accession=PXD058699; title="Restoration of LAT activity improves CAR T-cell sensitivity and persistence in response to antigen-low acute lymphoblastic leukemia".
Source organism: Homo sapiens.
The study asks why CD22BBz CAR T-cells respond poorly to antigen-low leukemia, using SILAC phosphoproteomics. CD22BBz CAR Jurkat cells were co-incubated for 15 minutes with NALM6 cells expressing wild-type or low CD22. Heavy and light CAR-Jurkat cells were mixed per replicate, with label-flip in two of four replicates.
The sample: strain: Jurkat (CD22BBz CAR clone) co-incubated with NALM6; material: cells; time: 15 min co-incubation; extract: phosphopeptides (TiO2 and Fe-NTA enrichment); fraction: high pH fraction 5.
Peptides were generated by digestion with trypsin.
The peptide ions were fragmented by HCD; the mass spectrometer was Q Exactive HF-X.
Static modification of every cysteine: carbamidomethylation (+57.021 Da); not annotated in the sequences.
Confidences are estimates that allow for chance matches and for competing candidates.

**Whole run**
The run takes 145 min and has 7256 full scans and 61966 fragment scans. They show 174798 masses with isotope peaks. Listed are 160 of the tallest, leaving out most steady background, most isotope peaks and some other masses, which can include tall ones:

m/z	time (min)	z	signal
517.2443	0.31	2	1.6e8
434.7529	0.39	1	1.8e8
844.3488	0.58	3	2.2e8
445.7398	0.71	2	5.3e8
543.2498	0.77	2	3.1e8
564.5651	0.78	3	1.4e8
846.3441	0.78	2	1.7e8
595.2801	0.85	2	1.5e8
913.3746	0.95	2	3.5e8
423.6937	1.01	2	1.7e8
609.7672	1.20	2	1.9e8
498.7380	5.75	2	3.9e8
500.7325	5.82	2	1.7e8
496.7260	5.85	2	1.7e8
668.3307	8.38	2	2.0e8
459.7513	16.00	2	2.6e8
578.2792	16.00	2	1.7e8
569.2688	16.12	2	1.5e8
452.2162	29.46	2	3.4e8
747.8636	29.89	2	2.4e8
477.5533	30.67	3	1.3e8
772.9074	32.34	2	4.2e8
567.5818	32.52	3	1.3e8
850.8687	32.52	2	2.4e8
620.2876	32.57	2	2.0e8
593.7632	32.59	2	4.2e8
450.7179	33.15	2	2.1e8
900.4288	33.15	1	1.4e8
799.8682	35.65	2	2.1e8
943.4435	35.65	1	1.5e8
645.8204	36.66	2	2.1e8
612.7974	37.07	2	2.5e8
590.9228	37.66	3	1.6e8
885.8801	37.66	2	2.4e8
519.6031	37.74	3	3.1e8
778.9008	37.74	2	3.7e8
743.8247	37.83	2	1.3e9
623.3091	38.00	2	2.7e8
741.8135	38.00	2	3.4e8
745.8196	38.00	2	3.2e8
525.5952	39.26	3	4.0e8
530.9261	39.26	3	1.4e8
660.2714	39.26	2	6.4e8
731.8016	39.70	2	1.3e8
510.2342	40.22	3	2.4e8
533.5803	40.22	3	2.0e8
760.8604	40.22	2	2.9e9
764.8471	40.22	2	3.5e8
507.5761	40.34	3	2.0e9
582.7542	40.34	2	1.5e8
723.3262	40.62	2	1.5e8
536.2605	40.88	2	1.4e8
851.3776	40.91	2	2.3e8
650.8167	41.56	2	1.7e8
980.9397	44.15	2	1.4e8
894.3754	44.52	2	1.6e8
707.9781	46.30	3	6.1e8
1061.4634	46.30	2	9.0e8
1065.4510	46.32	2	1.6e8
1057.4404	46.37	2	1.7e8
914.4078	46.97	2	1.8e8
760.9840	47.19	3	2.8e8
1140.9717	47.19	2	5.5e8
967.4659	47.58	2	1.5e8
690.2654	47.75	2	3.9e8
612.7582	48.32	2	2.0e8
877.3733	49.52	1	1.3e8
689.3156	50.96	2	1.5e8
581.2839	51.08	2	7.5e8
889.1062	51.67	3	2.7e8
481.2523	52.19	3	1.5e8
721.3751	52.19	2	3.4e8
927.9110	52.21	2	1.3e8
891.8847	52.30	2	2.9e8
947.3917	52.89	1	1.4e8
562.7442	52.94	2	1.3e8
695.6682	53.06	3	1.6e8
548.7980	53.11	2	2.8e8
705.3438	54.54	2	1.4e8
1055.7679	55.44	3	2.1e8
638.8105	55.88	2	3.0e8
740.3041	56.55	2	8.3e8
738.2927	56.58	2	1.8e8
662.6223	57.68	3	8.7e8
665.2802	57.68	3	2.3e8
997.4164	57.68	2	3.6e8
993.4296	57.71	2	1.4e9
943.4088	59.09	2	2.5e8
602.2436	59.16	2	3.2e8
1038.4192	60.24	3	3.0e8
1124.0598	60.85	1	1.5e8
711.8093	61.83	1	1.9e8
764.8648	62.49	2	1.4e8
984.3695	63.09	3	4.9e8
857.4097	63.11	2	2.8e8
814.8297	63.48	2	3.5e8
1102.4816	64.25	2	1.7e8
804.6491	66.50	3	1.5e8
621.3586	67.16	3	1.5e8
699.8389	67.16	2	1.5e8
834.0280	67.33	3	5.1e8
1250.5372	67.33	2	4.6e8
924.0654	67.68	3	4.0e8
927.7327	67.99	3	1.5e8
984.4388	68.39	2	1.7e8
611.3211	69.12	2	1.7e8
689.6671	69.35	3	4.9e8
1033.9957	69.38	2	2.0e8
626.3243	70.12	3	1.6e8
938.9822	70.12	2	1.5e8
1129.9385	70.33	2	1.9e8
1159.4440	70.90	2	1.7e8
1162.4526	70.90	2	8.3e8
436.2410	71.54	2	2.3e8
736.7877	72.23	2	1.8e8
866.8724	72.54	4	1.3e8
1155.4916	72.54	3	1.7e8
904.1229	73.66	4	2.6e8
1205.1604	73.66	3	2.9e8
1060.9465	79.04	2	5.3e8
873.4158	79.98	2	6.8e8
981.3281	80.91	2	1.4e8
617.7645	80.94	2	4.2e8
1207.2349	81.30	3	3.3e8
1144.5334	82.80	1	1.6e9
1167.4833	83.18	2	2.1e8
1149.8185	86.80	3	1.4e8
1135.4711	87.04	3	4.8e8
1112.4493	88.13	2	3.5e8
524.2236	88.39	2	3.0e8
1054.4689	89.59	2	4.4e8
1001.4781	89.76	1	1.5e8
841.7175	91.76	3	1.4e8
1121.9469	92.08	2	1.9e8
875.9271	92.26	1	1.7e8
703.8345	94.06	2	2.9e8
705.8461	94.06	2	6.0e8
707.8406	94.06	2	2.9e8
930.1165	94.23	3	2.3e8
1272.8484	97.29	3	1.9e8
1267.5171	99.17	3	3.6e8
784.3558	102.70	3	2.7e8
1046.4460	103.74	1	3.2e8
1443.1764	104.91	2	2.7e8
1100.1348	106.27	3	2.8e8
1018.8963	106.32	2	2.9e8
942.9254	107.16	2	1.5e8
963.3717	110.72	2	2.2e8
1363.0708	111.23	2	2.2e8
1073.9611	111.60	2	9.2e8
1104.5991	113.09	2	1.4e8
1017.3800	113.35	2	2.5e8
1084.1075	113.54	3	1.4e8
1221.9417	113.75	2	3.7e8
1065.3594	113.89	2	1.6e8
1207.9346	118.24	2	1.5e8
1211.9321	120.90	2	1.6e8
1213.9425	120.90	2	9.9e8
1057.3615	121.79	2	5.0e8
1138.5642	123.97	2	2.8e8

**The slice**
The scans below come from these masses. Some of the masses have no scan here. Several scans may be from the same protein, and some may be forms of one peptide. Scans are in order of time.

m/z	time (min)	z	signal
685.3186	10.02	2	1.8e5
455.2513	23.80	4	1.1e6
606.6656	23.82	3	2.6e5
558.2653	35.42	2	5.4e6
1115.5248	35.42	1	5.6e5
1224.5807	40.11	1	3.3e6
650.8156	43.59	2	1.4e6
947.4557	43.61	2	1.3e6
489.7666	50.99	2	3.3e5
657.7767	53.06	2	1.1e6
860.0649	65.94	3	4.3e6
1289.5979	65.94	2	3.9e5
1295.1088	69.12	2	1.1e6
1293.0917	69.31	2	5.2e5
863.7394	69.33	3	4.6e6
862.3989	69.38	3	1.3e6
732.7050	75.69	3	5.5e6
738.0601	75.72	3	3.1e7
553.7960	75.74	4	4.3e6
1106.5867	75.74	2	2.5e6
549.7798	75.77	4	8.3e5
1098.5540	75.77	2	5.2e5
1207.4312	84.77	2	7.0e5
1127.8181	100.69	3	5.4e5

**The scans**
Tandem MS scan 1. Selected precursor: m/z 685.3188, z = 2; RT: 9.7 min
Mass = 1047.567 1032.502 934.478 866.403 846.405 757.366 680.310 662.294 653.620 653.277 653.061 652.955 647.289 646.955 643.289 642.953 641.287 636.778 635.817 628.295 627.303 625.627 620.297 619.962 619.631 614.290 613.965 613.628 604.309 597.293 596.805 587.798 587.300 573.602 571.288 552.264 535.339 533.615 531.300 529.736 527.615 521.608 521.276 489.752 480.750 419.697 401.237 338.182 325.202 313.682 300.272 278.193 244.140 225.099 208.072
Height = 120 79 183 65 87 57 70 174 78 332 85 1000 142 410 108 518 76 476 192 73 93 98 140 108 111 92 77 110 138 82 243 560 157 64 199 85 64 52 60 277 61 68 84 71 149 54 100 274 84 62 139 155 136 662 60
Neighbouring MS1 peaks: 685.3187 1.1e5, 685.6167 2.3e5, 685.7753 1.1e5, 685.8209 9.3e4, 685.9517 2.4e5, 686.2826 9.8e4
Peaks accounted for: y3 +SSK[Label:2H(4)] (325.202) | y5 +PL (535.339) | b2 +SH (225.099) | b3 +I (338.182) | y9-H3PO4 (934.478) | y10-H3PO4 (1047.567)
Matches:
- SHIS[Phospho]DQSPLSSK[Label:2H(4)], weak, 45%
- SHISDQS[Phospho]PLSSK[Label:2H(4)], very weak, 25%
Localization is not certain.

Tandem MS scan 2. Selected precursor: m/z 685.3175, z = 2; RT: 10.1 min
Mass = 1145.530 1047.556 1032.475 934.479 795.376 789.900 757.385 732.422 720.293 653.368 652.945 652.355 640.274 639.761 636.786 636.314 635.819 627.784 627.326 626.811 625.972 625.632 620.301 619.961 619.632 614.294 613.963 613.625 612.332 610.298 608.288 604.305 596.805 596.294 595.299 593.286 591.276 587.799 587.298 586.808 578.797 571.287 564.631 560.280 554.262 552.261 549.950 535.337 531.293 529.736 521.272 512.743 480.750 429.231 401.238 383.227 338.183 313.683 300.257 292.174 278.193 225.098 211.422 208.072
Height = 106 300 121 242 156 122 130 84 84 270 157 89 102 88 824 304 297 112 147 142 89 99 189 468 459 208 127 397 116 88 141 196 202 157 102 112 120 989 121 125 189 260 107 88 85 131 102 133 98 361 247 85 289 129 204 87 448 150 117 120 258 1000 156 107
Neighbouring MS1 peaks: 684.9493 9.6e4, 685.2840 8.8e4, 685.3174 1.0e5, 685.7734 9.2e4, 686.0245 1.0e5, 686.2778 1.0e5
Peaks accounted for: y5 (535.337) | y9 (1032.475) | y10 +I (1145.530) | b2 +SH (225.098) | b3 +I (338.183) | y7-H3PO4 (732.422) | y9-H3PO4 (934.479) | y10-H3PO4 (1047.556)
Matches:
- SHISDQS[Phospho]PLSSK[Label:2H(4)], very weak, 20%
- SHIS[Phospho]DQSPLSSK[Label:2H(4)], very weak, 15%
Localization is not certain.

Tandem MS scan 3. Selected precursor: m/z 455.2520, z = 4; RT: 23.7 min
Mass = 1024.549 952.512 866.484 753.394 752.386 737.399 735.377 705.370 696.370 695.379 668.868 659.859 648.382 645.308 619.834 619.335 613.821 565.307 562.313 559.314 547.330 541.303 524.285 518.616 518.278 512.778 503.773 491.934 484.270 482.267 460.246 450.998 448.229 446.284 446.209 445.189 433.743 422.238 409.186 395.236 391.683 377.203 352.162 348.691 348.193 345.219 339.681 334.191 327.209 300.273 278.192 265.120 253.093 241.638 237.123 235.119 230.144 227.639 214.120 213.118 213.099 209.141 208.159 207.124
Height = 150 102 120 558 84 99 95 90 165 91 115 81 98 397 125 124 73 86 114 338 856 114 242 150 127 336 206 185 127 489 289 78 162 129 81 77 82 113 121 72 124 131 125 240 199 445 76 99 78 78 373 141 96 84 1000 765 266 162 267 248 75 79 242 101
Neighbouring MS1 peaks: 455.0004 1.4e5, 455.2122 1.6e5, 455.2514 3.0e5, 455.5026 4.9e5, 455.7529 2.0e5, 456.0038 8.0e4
Peaks accounted for: y2 +GK[Label:2H(4)] (208.159) | y3 +H (345.219) | y4 +D (460.246) | y5 +V (559.314) | y6 +H (696.370) | y6++ (348.691) | y7 +G (753.394) | y7++ (377.203) | y8 +I (866.484) | y8++ (433.743) | y9++ +T (484.270) | y10 +G (1024.549) | y10++ (512.778) | y11++ +V (562.313) | y12++ +N (619.335) | y13++ +V (668.868) | y15+++ +PH (524.285) | b4 (482.267) | b4++ (241.638) | b6 +VN (695.379) | b6++ (348.193) | b9 +VGT (952.512) | b14++ (737.399) | b14+++ (491.934) | y3-H2O (327.209) | y5-H2O (541.303) | y7-H2O (735.377) | y10-H2O++ (503.773) | y13-H2O++ (659.859) | b2-H2O (230.144) | b6-NH3++ (339.681) | p-NH3++++ (450.998) | internal PH-CO (207.124) | internal VN (214.120) | internal PH (235.119) | internal DH (253.093) | internal HVD (352.162) | internal GHVD (409.186) | internal PHVN (448.229) | y12++ iso1 (619.834)
Matches:
- DK[Label:2H(4)]PHVNVGTIGHVDHGK[Label:2H(4)], very strong, 99%

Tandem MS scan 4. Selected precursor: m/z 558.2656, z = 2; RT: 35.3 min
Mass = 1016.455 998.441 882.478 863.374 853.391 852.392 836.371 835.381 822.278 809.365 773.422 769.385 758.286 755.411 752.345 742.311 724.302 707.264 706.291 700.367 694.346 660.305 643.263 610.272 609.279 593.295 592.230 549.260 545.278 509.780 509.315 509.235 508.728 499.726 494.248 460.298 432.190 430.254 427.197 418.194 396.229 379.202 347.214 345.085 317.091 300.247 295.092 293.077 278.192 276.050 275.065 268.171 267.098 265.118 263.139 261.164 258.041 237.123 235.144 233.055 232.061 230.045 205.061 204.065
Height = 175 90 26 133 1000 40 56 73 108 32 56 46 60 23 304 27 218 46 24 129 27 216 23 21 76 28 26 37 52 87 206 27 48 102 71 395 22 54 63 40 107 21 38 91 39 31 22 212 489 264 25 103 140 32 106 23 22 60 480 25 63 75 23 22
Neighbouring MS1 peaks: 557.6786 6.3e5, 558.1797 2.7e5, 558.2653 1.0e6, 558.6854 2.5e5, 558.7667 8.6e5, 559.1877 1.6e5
Peaks accounted for: y2 +SR[Label:13C(6)] (268.171) | y3 +Q (396.229) | y4 +I (509.315) | y5 +Y[Phospho] (752.345) | y6 +T (853.391) | y6++ (427.197) | y7 +Y (1016.455) | y7++ (508.728) | b2 +VY (263.139) | y3-NH3 (379.202) | y6-H2O (835.381) | y6-NH3 (836.371) | y6-H2O++ (418.194) | y7-H2O (998.441) | y7-H2O++ (499.726) | a2 (235.144) | p-H2O++ (549.260) | internal YT-CO (237.123) | internal YT (265.118) | internal TY[Phospho]-CO (317.091) | internal TY[Phospho] (345.085)
Matches:
- VYTY[Phospho]IQSR[Label:13C(6)], very strong, 98%

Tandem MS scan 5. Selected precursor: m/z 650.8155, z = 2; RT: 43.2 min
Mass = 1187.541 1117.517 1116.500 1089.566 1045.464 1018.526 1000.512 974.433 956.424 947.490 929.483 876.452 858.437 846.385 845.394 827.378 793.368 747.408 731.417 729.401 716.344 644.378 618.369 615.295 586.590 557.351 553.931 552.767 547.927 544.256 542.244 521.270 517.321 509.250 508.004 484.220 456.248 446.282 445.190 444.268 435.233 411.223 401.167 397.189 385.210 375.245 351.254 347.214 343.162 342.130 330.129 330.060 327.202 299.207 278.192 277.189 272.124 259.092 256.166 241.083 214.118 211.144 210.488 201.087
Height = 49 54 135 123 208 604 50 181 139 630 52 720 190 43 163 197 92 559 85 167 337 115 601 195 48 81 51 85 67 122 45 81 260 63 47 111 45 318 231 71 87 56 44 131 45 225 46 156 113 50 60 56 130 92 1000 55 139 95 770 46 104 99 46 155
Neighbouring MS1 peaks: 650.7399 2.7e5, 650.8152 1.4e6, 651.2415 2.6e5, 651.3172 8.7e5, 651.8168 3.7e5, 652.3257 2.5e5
Peaks accounted for: y2 +PR[Label:13C(6)] (278.192) | y3 +S[Phospho] (445.190) | y4 +V (544.256) | y5 +A (615.295) | y6 +T (716.344) | y7 +E (845.394) | y8 +E (974.433) | y9 +A (1045.464) | y10 +A (1116.500) | y11 +A (1187.541) | b3 +LAA (256.166) | b4 +A (327.202) | b5 +E (456.248) | y3-H3PO4 (347.214) | y4-H3PO4 (446.282) | y5-H3PO4 (517.321) | y6-H3PO4 (618.369) | y7-H3PO4 (747.408) | y7-H2O (827.378) | y8-H3PO4 (876.452) | y8-H2O (956.424) | y9-H3PO4 (947.490) | y10-H3PO4 (1018.526) | y11-H3PO4 (1089.566) | a4 (299.207) | internal AE (201.087) | internal AAA (214.118) | internal EE-H2O (241.083) | internal EE (259.092) | internal AAE (272.124) | internal AEE (330.129) | internal AAAE (343.162) | internal AAEE (401.167)
Matches:
- LAAAEETAVS[Phospho]PR[Label:13C(6)], very strong, 99%

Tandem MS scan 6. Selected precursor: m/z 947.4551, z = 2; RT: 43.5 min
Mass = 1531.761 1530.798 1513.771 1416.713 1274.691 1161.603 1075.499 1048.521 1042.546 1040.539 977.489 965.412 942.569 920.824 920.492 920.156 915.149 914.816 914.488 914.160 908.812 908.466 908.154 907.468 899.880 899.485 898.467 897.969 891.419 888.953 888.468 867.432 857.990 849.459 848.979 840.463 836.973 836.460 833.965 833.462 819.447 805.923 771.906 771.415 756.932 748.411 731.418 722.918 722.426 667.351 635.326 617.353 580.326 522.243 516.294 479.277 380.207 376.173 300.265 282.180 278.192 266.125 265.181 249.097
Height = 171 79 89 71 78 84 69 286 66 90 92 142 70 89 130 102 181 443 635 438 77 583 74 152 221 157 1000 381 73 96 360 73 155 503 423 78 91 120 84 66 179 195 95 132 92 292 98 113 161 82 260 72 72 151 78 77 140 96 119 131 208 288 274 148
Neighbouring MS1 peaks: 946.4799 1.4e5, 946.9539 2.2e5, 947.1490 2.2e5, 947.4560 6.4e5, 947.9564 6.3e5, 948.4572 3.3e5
Peaks accounted for: y2 +NK[Label:2H(4)] (265.181) | y3 +D (380.207) | y4 +V (479.277) | y5 +T (580.326) | y6 +S (667.351) | y9 +PGS (908.466) | b2 +HQ (266.125) | b4 +QQ (522.243) | b5 +L (635.326) | b6 +L (748.411) | b7 +A (819.447) | y10-H3PO4 (977.489) | y11-H3PO4 (1048.521) | y12-H3PO4 (1161.603) | y13-H3PO4 (1274.691) | y15-H3PO4 (1530.798) | b2-NH3 (249.097) | b3-H2O (376.173) | b8-H3PO4 (888.468) | b10-H3PO4 (1042.546) | b14-H3PO4 (1416.713) | b15-H3PO4 (1531.761) | p-H3PO4++ (898.467)
Matches:
- HQQQLLAS[Phospho]PGSSTVDNK[Label:2H(4)], very strong, 99%

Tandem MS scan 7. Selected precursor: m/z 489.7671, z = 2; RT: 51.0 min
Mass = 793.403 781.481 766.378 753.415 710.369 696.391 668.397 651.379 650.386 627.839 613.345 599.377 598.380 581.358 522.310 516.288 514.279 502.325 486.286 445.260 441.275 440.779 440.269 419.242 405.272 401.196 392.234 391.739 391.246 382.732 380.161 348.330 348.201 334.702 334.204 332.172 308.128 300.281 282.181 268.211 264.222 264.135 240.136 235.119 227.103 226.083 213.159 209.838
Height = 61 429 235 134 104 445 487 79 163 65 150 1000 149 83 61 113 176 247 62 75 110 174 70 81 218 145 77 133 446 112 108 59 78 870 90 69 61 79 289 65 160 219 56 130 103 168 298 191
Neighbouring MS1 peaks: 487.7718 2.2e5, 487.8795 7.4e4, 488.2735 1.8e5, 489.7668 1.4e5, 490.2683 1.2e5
Peaks accounted for: y4 (486.286) | y5 +L (599.377) | y6 +S[Phospho] (766.378) | b2 +VI (213.159) | b3 +S[Phospho] (380.161) | y5-H2O (581.358) | y6-H3PO4 (668.397) | y6-H3PO4++ (334.702) | y7-H3PO4 (781.481) | y7-H3PO4++ (391.246) | b3-H3PO4 (282.181) | p-H3PO4++ (440.779) | internal PE (227.103)
Matches:
- VIS[Phospho]LPELK, very strong, 98%

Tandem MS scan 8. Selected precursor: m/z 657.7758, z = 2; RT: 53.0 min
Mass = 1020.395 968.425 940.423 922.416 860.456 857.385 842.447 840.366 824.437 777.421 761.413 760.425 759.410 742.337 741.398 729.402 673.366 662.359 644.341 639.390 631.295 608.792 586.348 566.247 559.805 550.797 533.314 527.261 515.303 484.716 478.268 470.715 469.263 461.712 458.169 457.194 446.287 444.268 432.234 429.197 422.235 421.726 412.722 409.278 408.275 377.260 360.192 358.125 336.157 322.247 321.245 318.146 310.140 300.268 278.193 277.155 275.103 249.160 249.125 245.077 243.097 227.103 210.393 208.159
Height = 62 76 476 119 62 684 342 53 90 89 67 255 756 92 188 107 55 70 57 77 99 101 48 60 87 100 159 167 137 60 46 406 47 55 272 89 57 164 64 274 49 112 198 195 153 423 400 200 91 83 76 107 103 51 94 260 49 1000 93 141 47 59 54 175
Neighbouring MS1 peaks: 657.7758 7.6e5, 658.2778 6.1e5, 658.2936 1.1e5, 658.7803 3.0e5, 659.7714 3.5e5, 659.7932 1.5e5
Peaks accounted for: y3 +PVR[Label:13C(6)] (377.260) | y5 +SS[Phospho] (631.295) | y7 +PE (857.385) | y7++ (429.197) | b2 +YI (277.155) | b3 +T[Phospho] (458.169) | y4-H3PO4 (446.287) | y5-H3PO4 (533.314) | y6-H3PO4 (662.359) | y7-H3PO4 (759.410) | y7-NH3 (840.366) | y8-H3PO4 (940.423) | y8-H2O (1020.395) | y8-H3PO4++ (470.715) | y9-H3PO4++ (527.261) | b3-H3PO4 (360.192) | a2 (249.160) | p-H3PO4++ (608.792) | internal PE (227.103)
Matches:
- YIT[Phospho]PESS[Phospho]PVR[Label:13C(6)], strong, 90%
- YIT[Phospho]PES[Phospho]SPVR[Label:13C(6)], very weak, 5%
Localization is not certain.

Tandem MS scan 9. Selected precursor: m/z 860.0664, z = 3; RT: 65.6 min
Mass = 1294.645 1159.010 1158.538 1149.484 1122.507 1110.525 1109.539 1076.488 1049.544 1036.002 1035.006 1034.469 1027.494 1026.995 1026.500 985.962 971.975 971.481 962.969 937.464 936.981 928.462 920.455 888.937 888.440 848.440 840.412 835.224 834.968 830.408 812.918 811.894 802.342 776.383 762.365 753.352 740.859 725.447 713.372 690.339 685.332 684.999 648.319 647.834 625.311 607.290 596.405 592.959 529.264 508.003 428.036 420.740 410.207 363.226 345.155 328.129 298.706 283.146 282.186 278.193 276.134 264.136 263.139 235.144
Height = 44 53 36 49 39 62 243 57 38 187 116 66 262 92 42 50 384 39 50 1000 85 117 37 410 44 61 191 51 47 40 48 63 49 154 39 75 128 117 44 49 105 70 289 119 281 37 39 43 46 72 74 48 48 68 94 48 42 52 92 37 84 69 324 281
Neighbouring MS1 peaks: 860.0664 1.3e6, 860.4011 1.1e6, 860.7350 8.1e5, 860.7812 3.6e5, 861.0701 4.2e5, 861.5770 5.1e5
Peaks accounted for: y5 (596.405) | y5++ (298.706) | y6 +E (725.447) | y6++ (363.226) | y7++ +D (420.740) | y13 (1294.645) | y13++ (647.834) | y15++ +GE (740.859) | y16++ +A (776.383) | y17++ +A (811.894) | y18++ +G (840.412) | y19++ +P (888.937) | y20++ +P (937.464) | y23++ +FQS[Phospho] (1158.538) | b2 +VY (263.139) | b3 +F (410.207) | y20-H2O++ (928.462) | y21-H3PO4++ (971.975) | y22-H3PO4++ (1036.002) | y22-NH3++ (1076.488) | y23-H3PO4++ (1109.539) | b5-H3PO4 (607.290) | a2 (235.144) | internal FQ (276.134)
Matches:
- VYFQS[Phospho]PPGAAGEGPGGADDEGPVR[Label:13C(6)]R[Label:13C(6)], very strong, 99%

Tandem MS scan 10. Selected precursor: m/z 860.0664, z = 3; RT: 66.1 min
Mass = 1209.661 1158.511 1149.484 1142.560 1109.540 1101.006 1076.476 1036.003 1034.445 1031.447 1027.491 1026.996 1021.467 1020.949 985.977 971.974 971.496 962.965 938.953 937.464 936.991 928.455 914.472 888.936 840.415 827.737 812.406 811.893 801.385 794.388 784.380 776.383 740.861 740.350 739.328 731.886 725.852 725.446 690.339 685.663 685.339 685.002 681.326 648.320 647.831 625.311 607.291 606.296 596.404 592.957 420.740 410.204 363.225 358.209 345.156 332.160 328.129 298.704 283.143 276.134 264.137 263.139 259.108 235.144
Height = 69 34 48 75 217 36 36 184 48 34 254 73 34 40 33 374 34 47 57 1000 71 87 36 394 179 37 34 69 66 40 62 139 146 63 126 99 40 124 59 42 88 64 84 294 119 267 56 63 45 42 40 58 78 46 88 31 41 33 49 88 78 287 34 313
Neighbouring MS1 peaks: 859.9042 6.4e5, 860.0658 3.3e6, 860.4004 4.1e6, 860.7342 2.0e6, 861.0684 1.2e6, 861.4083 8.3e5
Same precursor as scan 9 and at about the same time. The peaks in common include that scan's y7++, y13++, y15++, y16++, y17++, y18++, y19++ and y20++.
Peaks accounted for: y5 (596.404) | y5++ (298.704) | y6 +E (725.446) | y6++ (363.225) | y7++ +D (420.740) | y13++ (647.831) | y15++ +GE (740.861) | y16++ +A (776.383) | y17++ +A (811.893) | y18++ +G (840.415) | y19++ +P (888.936) | y20++ +P (937.464) | y21++ +S[Phospho] (1020.949) | y23++ +FQ (1158.511) | b2 +VY (263.139) | b3 +F (410.204) | y20-H2O++ (928.455) | y21-H3PO4++ (971.974) | y22-H3PO4++ (1036.003) | y22-NH3++ (1076.476) | y23-H3PO4++ (1109.540) | b5-H3PO4 (607.291) | b7-H3PO4 (801.385) | a2 (235.144) | internal FQ (276.134)
Matches:
- VYFQS[Phospho]PPGAAGEGPGGADDEGPVR[Label:13C(6)]R[Label:13C(6)], very strong, 99%

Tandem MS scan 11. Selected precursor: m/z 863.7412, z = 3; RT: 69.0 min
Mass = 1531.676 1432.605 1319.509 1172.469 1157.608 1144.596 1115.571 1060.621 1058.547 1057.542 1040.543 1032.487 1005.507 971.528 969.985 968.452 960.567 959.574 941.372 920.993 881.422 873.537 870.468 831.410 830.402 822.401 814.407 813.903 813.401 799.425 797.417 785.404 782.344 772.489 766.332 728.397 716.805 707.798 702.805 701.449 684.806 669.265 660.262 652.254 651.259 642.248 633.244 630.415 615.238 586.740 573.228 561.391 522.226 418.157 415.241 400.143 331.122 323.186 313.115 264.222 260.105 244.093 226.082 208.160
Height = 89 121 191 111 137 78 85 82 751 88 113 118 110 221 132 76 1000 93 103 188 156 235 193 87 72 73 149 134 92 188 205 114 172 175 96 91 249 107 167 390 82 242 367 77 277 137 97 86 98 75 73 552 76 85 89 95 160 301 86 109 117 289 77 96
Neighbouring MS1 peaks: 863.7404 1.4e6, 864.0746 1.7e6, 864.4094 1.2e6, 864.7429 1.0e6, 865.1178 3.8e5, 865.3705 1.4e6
Peaks accounted for: y2 +IK[Label:2H(4)] (264.222) | y5 +PSL (561.391) | y6 +S[Phospho] (728.397) | y7 +A (799.425) | y8 +A (870.468) | y9 +T (971.528) | y10 +S (1058.547) | y11 +V (1157.608) | y18++ (969.985) | b7 (651.259) | b12 (1172.469) | b12++ (586.740) | b13 +M[Oxidation] (1319.509) | b13++ (660.262) | b14 +L (1432.605) | b14++ (716.805) | b15 +V (1531.676) | b15++ (766.332) | y6-H3PO4 (630.415) | y7-H3PO4 (701.449) | y8-H3PO4 (772.489) | y9-H3PO4 (873.537) | y10-H3PO4 (960.567) | y10-H2O (1040.543) | y18-H3PO4++ (920.993) | y22-H3PO4++ (1115.571) | b3-H2O (244.093) | b4-H2O (331.122) | b5-H2O (418.157) | b7-H2O (633.244) | b14-H2O++ (707.798) | internal PEHSAM[Oxidation] (669.265)
Matches:
- SSSSSSQPEHSAM[Oxidation]LVSTAAS[Phospho]PSLIK[Label:2H(4)], very strong, 99%

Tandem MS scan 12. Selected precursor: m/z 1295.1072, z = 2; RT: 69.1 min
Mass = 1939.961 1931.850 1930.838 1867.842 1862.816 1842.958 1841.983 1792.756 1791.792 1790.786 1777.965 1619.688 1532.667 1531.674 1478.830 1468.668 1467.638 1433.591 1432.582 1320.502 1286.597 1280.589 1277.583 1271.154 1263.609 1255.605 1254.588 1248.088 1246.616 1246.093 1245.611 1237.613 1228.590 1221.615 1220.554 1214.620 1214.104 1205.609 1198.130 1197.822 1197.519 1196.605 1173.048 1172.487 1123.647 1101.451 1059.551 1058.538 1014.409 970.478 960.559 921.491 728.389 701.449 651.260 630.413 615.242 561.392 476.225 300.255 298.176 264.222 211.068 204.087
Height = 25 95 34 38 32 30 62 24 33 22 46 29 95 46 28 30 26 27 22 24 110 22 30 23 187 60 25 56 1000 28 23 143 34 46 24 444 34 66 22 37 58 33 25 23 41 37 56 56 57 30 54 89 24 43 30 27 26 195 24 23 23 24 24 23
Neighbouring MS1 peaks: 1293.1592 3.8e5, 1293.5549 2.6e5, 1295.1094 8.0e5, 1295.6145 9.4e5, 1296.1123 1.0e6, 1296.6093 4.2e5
Same neutral mass as scan 11, in a different charge state and at about the same time. Recurring here: scan 11's b7, b12, b14, b15, y2, y5, y6 and y10.
Peaks accounted for: y2 +IK[Label:2H(4)] (264.222) | y5 +PSL (561.392) | y6 +S[Phospho] (728.389) | y10 (1058.538) | b7 (651.260) | b10 +PEH (1014.409) | b11 +S (1101.451) | b12 +A (1172.487) | b14 +M[Oxidation]L (1432.582) | b15 +V (1531.674) | b18 +STA (1790.786) | y6-H3PO4 (630.413) | y7-H3PO4 (701.449) | y10-H3PO4 (960.559) | b20-H3PO4 (1930.838) | p-NH3++ (1286.597) | y10 iso1 (1059.551) | b14 iso1 (1433.591) | b18 iso1 (1791.792)
Matches:
- SSSSSSQPEHSAM[Oxidation]LVSTAAS[Phospho]PSLIK[Label:2H(4)], strong, 90%

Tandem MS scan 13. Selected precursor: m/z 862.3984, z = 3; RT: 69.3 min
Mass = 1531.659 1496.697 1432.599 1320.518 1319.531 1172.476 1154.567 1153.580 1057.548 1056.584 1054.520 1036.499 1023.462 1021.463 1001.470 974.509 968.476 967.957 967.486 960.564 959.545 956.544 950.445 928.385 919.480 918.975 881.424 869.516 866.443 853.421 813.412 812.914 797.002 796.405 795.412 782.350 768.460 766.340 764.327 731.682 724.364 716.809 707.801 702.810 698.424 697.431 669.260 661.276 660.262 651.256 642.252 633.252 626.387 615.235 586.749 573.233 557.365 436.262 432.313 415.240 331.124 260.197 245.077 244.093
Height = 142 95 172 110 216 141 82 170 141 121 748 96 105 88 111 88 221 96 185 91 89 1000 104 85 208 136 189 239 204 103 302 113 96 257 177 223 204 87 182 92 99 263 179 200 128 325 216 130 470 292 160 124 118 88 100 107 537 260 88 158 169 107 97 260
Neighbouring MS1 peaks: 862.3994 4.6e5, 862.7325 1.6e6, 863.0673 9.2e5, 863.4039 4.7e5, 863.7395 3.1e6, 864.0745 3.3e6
Against scan 12, this peptide measures about 4.03 Da lighter. The peaks in common include that scan's b7, b12, b14 and b15. Shifted by that mass: that scan's y2 to 260.197, y5 to 557.365, y6 to 724.364, y10 to 1054.520.
Peaks accounted for: y2 +IK (260.197) | y5 +PSL (557.365) | y6 +S[Phospho] (724.364) | y7 +A (795.412) | y8 +A (866.443) | y9 +T (967.486) | y10 +S (1054.520) | y11 +V (1153.580) | y18++ (967.957) | b7 (651.256) | b12 (1172.476) | b12++ (586.749) | b13 +M[Oxidation] (1319.531) | b13++ (660.262) | b14 +L (1432.599) | b14++ (716.809) | b15 +V (1531.659) | b15++ (766.340) | y6-H3PO4 (626.387) | y7-H3PO4 (697.431) | y8-H3PO4 (768.460) | y9-H3PO4 (869.516) | y9-NH3 (950.445) | y10-H3PO4 (956.544) | y10-H2O (1036.499) | y18-H3PO4++ (918.975) | b3-H2O (244.093) | b4-H2O (331.124) | b7-H2O (633.252) | b14-H2O++ (707.801) | y18-H3PO4++ iso1 (919.480)
Matches:
- SSSSSSQPEHSAM[Oxidation]LVSTAAS[Phospho]PSLIK, strong, 90%

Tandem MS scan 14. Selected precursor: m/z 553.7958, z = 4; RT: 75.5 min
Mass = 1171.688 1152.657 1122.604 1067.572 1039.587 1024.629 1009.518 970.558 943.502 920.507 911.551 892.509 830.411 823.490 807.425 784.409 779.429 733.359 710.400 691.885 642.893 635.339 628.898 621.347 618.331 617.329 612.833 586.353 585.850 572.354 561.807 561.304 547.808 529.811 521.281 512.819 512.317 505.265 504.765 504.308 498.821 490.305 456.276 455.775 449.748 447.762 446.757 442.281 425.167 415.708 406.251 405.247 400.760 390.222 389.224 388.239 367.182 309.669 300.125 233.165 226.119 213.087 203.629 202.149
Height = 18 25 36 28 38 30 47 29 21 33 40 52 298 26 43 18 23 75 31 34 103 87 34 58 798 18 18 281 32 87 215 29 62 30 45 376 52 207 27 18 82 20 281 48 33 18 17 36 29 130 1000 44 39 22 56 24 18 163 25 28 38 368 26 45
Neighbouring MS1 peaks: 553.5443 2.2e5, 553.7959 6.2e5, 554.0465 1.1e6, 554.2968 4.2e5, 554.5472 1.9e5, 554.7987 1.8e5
Peaks accounted for: y3 +PQR[Label:13C(6)] (406.251) | y3++ (203.629) | y4 +D (521.281) | y5 +P (618.331) | y5++ (309.669) | y6 +D (733.359) | y6++ (367.182) | y7 +P (830.411) | y7++ (415.708) | y8 +L (943.502) | b2 +K[Label:2H(4)]S[Phospho] (300.125) | b7 (784.409) | b9 +PQ (1009.518) | b9++ (505.265) | b10 +L (1122.604) | b10++ (561.807) | b11++ +F (635.339) | b12++ +L (691.885) | y3-H2O (388.239) | y3-NH3 (389.224) | b2-H3PO4 (202.149) | b9-H3PO4 (911.551) | b9-H3PO4++ (456.276) | b10-H3PO4 (1024.629) | b10-H3PO4++ (512.819) | b11-H3PO4 (1171.688) | b11-H3PO4++ (586.353) | b12-H3PO4++ (642.893) | internal PD (213.087) | internal PQ (226.119) | internal PDPD (425.167)
Matches:
- K[Label:2H(4)]S[Phospho]PR[Label:13C(6)]PAGPQLFLPDPDPQR[Label:13C(6)], very strong, 99%

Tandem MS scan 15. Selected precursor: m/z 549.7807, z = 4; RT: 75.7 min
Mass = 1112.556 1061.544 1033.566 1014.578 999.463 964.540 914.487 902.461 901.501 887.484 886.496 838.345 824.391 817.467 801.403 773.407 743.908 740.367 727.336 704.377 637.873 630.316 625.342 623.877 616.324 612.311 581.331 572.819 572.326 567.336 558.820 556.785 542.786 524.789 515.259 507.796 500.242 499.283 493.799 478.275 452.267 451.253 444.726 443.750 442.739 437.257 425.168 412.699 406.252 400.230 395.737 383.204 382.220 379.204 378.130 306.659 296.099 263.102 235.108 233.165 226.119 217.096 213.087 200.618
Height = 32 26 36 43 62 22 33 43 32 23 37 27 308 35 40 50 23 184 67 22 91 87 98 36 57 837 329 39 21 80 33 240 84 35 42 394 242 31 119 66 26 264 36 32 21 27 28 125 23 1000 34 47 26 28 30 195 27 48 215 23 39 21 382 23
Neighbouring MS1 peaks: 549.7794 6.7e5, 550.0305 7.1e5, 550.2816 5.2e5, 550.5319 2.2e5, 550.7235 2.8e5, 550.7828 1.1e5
Peaks accounted for: y3 +PQR (400.230) | y3++ (200.618) | y4 +D (515.259) | y5 +P (612.311) | y5++ (306.659) | y6 +D (727.336) | y7 +P (824.391) | y7++ (412.699) | b2 +KS[Phospho] (296.099) | b9 (999.463) | b9++ (500.242) | b10 +L (1112.556) | b10++ (556.785) | b11++ +F (630.316) | y3-H2O (382.220) | y3-NH3 (383.204) | b9-H3PO4 (901.501) | b9-H3PO4++ (451.253) | b10-H3PO4 (1014.578) | b10-H3PO4++ (507.796) | b11-H3PO4++ (581.331) | b12-H3PO4++ (637.873) | b14-H3PO4++ (743.908) | internal PD (213.087) | internal PQ (226.119) | internal PDPD (425.168)
Matches:
- KS[Phospho]PRPAGPQLFLPDPDPQR, very strong, 99%

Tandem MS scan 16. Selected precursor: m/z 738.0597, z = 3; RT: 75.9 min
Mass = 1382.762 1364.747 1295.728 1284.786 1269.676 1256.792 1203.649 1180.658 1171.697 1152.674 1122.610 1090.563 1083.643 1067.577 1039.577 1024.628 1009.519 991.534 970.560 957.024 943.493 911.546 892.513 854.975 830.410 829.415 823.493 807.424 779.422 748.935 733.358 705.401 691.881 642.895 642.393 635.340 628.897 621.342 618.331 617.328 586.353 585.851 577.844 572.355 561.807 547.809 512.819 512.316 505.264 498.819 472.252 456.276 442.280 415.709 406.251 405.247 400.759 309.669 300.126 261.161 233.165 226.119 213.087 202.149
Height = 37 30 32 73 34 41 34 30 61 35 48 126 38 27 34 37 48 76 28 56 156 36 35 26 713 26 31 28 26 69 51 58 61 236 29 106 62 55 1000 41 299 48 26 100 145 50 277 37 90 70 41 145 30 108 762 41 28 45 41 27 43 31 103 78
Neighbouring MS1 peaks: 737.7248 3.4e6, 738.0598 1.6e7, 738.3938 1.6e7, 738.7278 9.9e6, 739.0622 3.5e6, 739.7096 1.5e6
Same neutral mass as scan 14, at another charge and at about the same time. The peaks in common include that scan's b12++, y3, y5, y5++, y6, y7, y7++ and y8.
Peaks accounted for: y3 +PQR[Label:13C(6)] (406.251) | y5 +PD (618.331) | y5++ (309.669) | y6 +D (733.358) | y7 +P (830.410) | y7++ (415.709) | y8 +L (943.493) | y8++ (472.252) | y9 +F (1090.563) | y10 +L (1203.649) | y17++ (957.024) | b2 +K[Label:2H(4)]S[Phospho] (300.126) | b9 (1009.519) | b9++ (505.264) | b10 +L (1122.610) | b10++ (561.807) | b11 +F (1269.676) | b11++ (635.340) | b12 +L (1382.762) | b12++ (691.881) | y18-H3PO4++ (991.534) | b2-H3PO4 (202.149) | b9-H3PO4 (911.546) | b9-H3PO4++ (456.276) | b10-H3PO4 (1024.628) | b10-H3PO4++ (512.819) | b11-H3PO4 (1171.697) | b11-H3PO4++ (586.353) | b12-H3PO4 (1284.786) | b12-H2O (1364.747) | b12-H3PO4++ (642.895) | b14-H3PO4++ (748.935) | b16-H3PO4++ (854.975) | p-H3PO4+++ (705.401) | internal PD (213.087) | internal PQ (226.119) | internal LF-CO (233.165) | internal LF (261.161)
Matches:
- K[Label:2H(4)]S[Phospho]PR[Label:13C(6)]PAGPQLFLPDPDPQR[Label:13C(6)], very strong, 99%

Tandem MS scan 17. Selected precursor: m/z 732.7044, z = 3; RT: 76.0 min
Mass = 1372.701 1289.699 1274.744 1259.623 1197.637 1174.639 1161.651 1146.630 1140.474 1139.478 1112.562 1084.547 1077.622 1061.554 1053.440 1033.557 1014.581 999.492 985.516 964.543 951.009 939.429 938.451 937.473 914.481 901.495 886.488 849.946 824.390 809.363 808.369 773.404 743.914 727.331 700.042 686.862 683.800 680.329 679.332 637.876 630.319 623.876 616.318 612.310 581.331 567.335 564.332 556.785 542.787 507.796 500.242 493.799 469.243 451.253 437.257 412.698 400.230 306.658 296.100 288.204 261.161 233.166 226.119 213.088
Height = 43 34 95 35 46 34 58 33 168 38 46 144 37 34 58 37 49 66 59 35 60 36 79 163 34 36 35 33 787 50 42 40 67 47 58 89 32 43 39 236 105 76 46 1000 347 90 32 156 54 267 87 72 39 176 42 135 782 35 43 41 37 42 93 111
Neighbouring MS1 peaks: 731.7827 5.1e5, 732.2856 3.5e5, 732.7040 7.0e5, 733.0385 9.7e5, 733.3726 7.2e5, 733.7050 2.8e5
Same neutral mass as scan 15, at another charge and at about the same time. Shared peaks include that scan's b10++, b11++, y3, y5, y5++, y6, y7 and y7++.
Peaks accounted for: y3 +PQR (400.230) | y5 +PD (612.310) | y5++ (306.658) | y6 +D (727.331) | y7 +P (824.390) | y7++ (412.698) | y8 +L (937.473) | y8++ (469.243) | y9 +F (1084.547) | y10 +L (1197.637) | y17++ (951.009) | b2 +KS[Phospho] (296.100) | b9++ (500.242) | b10 +L (1112.562) | b10++ (556.785) | b11 +F (1259.623) | b11++ (630.319) | b12 +L (1372.701) | b12++ (686.862) | y18-H3PO4++ (985.516) | b9-H3PO4 (901.495) | b9-H3PO4++ (451.253) | b10-H3PO4 (1014.581) | b10-H3PO4++ (507.796) | b11-H3PO4 (1161.651) | b11-H3PO4++ (581.331) | b12-H3PO4 (1274.744) | b12-H3PO4++ (637.876) | b14-H3PO4++ (743.914) | b16-H3PO4++ (849.946) | b17-H2O++ (938.451) | p-H3PO4+++ (700.042) | internal PD (213.088) | internal PQ (226.119) | internal LF-CO (233.166) | internal LF (261.161)
Matches:
- KS[Phospho]PRPAGPQLFLPDPDPQR, very strong, 99%

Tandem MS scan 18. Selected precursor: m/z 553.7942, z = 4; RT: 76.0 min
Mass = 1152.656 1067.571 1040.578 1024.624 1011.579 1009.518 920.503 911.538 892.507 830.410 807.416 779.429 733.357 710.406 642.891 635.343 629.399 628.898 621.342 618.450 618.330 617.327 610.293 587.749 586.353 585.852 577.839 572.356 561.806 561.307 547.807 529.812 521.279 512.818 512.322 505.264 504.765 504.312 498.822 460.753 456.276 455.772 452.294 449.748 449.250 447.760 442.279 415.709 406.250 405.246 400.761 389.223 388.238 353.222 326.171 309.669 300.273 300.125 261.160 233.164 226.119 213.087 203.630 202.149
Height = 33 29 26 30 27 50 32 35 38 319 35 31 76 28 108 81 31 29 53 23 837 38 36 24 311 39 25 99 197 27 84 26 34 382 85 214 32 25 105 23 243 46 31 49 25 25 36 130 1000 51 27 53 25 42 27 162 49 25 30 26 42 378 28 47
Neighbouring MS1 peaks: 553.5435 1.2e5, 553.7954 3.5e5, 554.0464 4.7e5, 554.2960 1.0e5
Same precursor as scan 14 and at about the same time. The peaks in common include that scan's y3, y3++, y4, y5, y5++, y6, y7 and y7++.
Peaks accounted for: y3 +PQR[Label:13C(6)] (406.250) | y3++ (203.630) | y4 +D (521.279) | y5 +P (618.330) | y5++ (309.669) | y6 +D (733.357) | y7 +P (830.410) | y7++ (415.709) | b2 +K[Label:2H(4)]S[Phospho] (300.125) | b9 (1009.518) | b9++ (505.264) | b10++ +L (561.806) | b11++ +F (635.343) | y3-H2O (388.238) | y3-NH3 (389.223) | b2-H3PO4 (202.149) | b9-H3PO4 (911.538) | b9-H3PO4++ (456.276) | b10-H3PO4 (1024.624) | b10-H3PO4++ (512.818) | b11-H3PO4++ (586.353) | b12-H3PO4++ (642.891) | internal PD (213.087) | internal PQ (226.119) | internal LF-CO (233.164) | internal LF (261.160) | internal LPD (326.171)
Matches:
- K[Label:2H(4)]S[Phospho]PR[Label:13C(6)]PAGPQLFLPDPDPQR[Label:13C(6)], very strong, 99%

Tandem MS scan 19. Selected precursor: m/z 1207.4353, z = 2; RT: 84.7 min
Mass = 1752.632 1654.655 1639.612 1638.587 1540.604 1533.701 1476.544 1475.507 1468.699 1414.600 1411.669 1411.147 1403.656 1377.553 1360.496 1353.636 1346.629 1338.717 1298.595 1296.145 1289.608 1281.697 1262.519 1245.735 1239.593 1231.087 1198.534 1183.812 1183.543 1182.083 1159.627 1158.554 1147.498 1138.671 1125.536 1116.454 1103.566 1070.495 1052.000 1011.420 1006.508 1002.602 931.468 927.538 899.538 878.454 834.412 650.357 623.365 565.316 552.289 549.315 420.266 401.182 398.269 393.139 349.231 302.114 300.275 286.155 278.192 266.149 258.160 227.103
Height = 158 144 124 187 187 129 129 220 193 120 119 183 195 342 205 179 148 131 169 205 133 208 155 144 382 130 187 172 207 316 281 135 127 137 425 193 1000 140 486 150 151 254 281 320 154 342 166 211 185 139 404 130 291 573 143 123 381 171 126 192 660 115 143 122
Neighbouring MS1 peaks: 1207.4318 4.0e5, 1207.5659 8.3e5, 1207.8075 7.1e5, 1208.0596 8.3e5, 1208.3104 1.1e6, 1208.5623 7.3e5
Peaks accounted for: y2 +PR[Label:13C(6)] (278.192) | y3 +A (349.231) | y4 +A (420.266) | y6 +TE (650.357) | b2 +VW (286.155) | b3 +D (401.182) | y8-H3PO4 (834.412) | y12-H3PO4 (1360.496) | y14-H3PO4 (1638.587) | y15-H3PO4 (1752.632) | a2 (258.160) | internal DYN (393.139)
Matches:
- VWDYNYDDES[Phospho]DS[Phospho]DTEAAPR[Label:13C(6)], moderate, 65%

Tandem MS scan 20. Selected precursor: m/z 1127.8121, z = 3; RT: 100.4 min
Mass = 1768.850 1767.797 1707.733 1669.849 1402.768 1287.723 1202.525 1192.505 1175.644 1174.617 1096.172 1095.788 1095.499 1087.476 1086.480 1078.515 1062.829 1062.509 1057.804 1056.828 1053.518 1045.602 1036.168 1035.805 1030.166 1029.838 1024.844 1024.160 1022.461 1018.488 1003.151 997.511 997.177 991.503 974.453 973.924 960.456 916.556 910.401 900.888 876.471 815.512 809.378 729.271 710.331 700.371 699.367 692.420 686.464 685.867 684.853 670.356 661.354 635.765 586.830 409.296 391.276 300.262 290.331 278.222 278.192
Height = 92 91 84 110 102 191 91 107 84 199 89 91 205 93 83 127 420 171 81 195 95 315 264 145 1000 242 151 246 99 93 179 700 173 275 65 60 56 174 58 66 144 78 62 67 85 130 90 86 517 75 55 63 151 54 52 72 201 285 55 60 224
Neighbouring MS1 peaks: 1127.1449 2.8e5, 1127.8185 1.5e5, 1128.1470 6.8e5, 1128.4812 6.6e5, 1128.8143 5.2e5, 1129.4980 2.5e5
Peaks accounted for: none
Matches: not identified

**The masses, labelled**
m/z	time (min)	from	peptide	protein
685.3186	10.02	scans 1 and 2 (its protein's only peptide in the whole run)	SHIS[Phospho]DQSPLSSK[Label:2H(4)] (only a guess)	TMPO, if the peptide is right (rests on one peptide)
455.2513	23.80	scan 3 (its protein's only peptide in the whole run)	DK[Label:2H(4)]PHVNVGTIGHVDHGK[Label:2H(4)]	TUFM (rests on one peptide)
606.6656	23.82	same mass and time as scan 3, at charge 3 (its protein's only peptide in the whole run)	DK[Label:2H(4)]PHVNVGTIGHVDHGK[Label:2H(4)]	TUFM (rests on one peptide)
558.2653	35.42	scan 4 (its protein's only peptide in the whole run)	VYTY[Phospho]IQSR[Label:13C(6)]	DYRK2 (or a close relative) (rests on one peptide)
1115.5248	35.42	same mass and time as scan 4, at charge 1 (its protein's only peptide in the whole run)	VYTY[Phospho]IQSR[Label:13C(6)]	DYRK2 (or a close relative) (rests on one peptide)
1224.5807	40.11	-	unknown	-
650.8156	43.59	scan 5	LAAAEETAVS[Phospho]PR[Label:13C(6)]	PAXX
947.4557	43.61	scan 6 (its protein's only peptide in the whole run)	HQQQLLAS[Phospho]PGSSTVDNK[Label:2H(4)]	XPO4 (rests on one peptide)
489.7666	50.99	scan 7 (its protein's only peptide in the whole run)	VIS[Phospho]LPELK	SMOC1 (rests on one peptide)
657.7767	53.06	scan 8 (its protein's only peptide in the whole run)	YIT[Phospho]PESS[Phospho]PVR[Label:13C(6)] (site uncertain)	TBC1D16 (rests on one peptide)
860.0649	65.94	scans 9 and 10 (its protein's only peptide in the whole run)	VYFQS[Phospho]PPGAAGEGPGGADDEGPVR[Label:13C(6)]R[Label:13C(6)]	PPP1R14B (rests on one peptide)
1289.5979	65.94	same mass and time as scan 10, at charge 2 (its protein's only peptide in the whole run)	VYFQS[Phospho]PPGAAGEGPGGADDEGPVR[Label:13C(6)]R[Label:13C(6)]	PPP1R14B (rests on one peptide)
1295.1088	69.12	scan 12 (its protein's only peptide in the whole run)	SSSSSSQPEHSAM[Oxidation]LVSTAAS[Phospho]PSLIK[Label:2H(4)]	TMPO (rests on one peptide)
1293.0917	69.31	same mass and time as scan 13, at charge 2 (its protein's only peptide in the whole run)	SSSSSSQPEHSAM[Oxidation]LVSTAAS[Phospho]PSLIK	TMPO (rests on one peptide)
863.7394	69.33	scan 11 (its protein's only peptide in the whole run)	SSSSSSQPEHSAM[Oxidation]LVSTAAS[Phospho]PSLIK[Label:2H(4)]	TMPO (rests on one peptide)
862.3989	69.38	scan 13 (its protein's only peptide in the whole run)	SSSSSSQPEHSAM[Oxidation]LVSTAAS[Phospho]PSLIK	TMPO (rests on one peptide)
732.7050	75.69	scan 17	KS[Phospho]PRPAGPQLFLPDPDPQR	PAXX
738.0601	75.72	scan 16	K[Label:2H(4)]S[Phospho]PR[Label:13C(6)]PAGPQLFLPDPDPQR[Label:13C(6)]	PAXX
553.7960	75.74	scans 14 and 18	K[Label:2H(4)]S[Phospho]PR[Label:13C(6)]PAGPQLFLPDPDPQR[Label:13C(6)]	PAXX
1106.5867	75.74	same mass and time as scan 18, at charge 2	K[Label:2H(4)]S[Phospho]PR[Label:13C(6)]PAGPQLFLPDPDPQR[Label:13C(6)]	PAXX
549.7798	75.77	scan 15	KS[Phospho]PRPAGPQLFLPDPDPQR	PAXX
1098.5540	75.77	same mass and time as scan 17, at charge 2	KS[Phospho]PRPAGPQLFLPDPDPQR	PAXX
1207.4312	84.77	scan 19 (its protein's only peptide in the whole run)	VWDYNYDDES[Phospho]DS[Phospho]DTEAAPR[Label:13C(6)] (uncertain)	IFNAR2, if the peptide is right (rests on one peptide)
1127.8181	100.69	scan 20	unknown	-

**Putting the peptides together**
- Scans 5, 14, 15, 16, 17 and 18: 2 peptides of Protein PAXX (PAXX, Q9BUH6). These scans cover residues 139-169 of its 204 residues.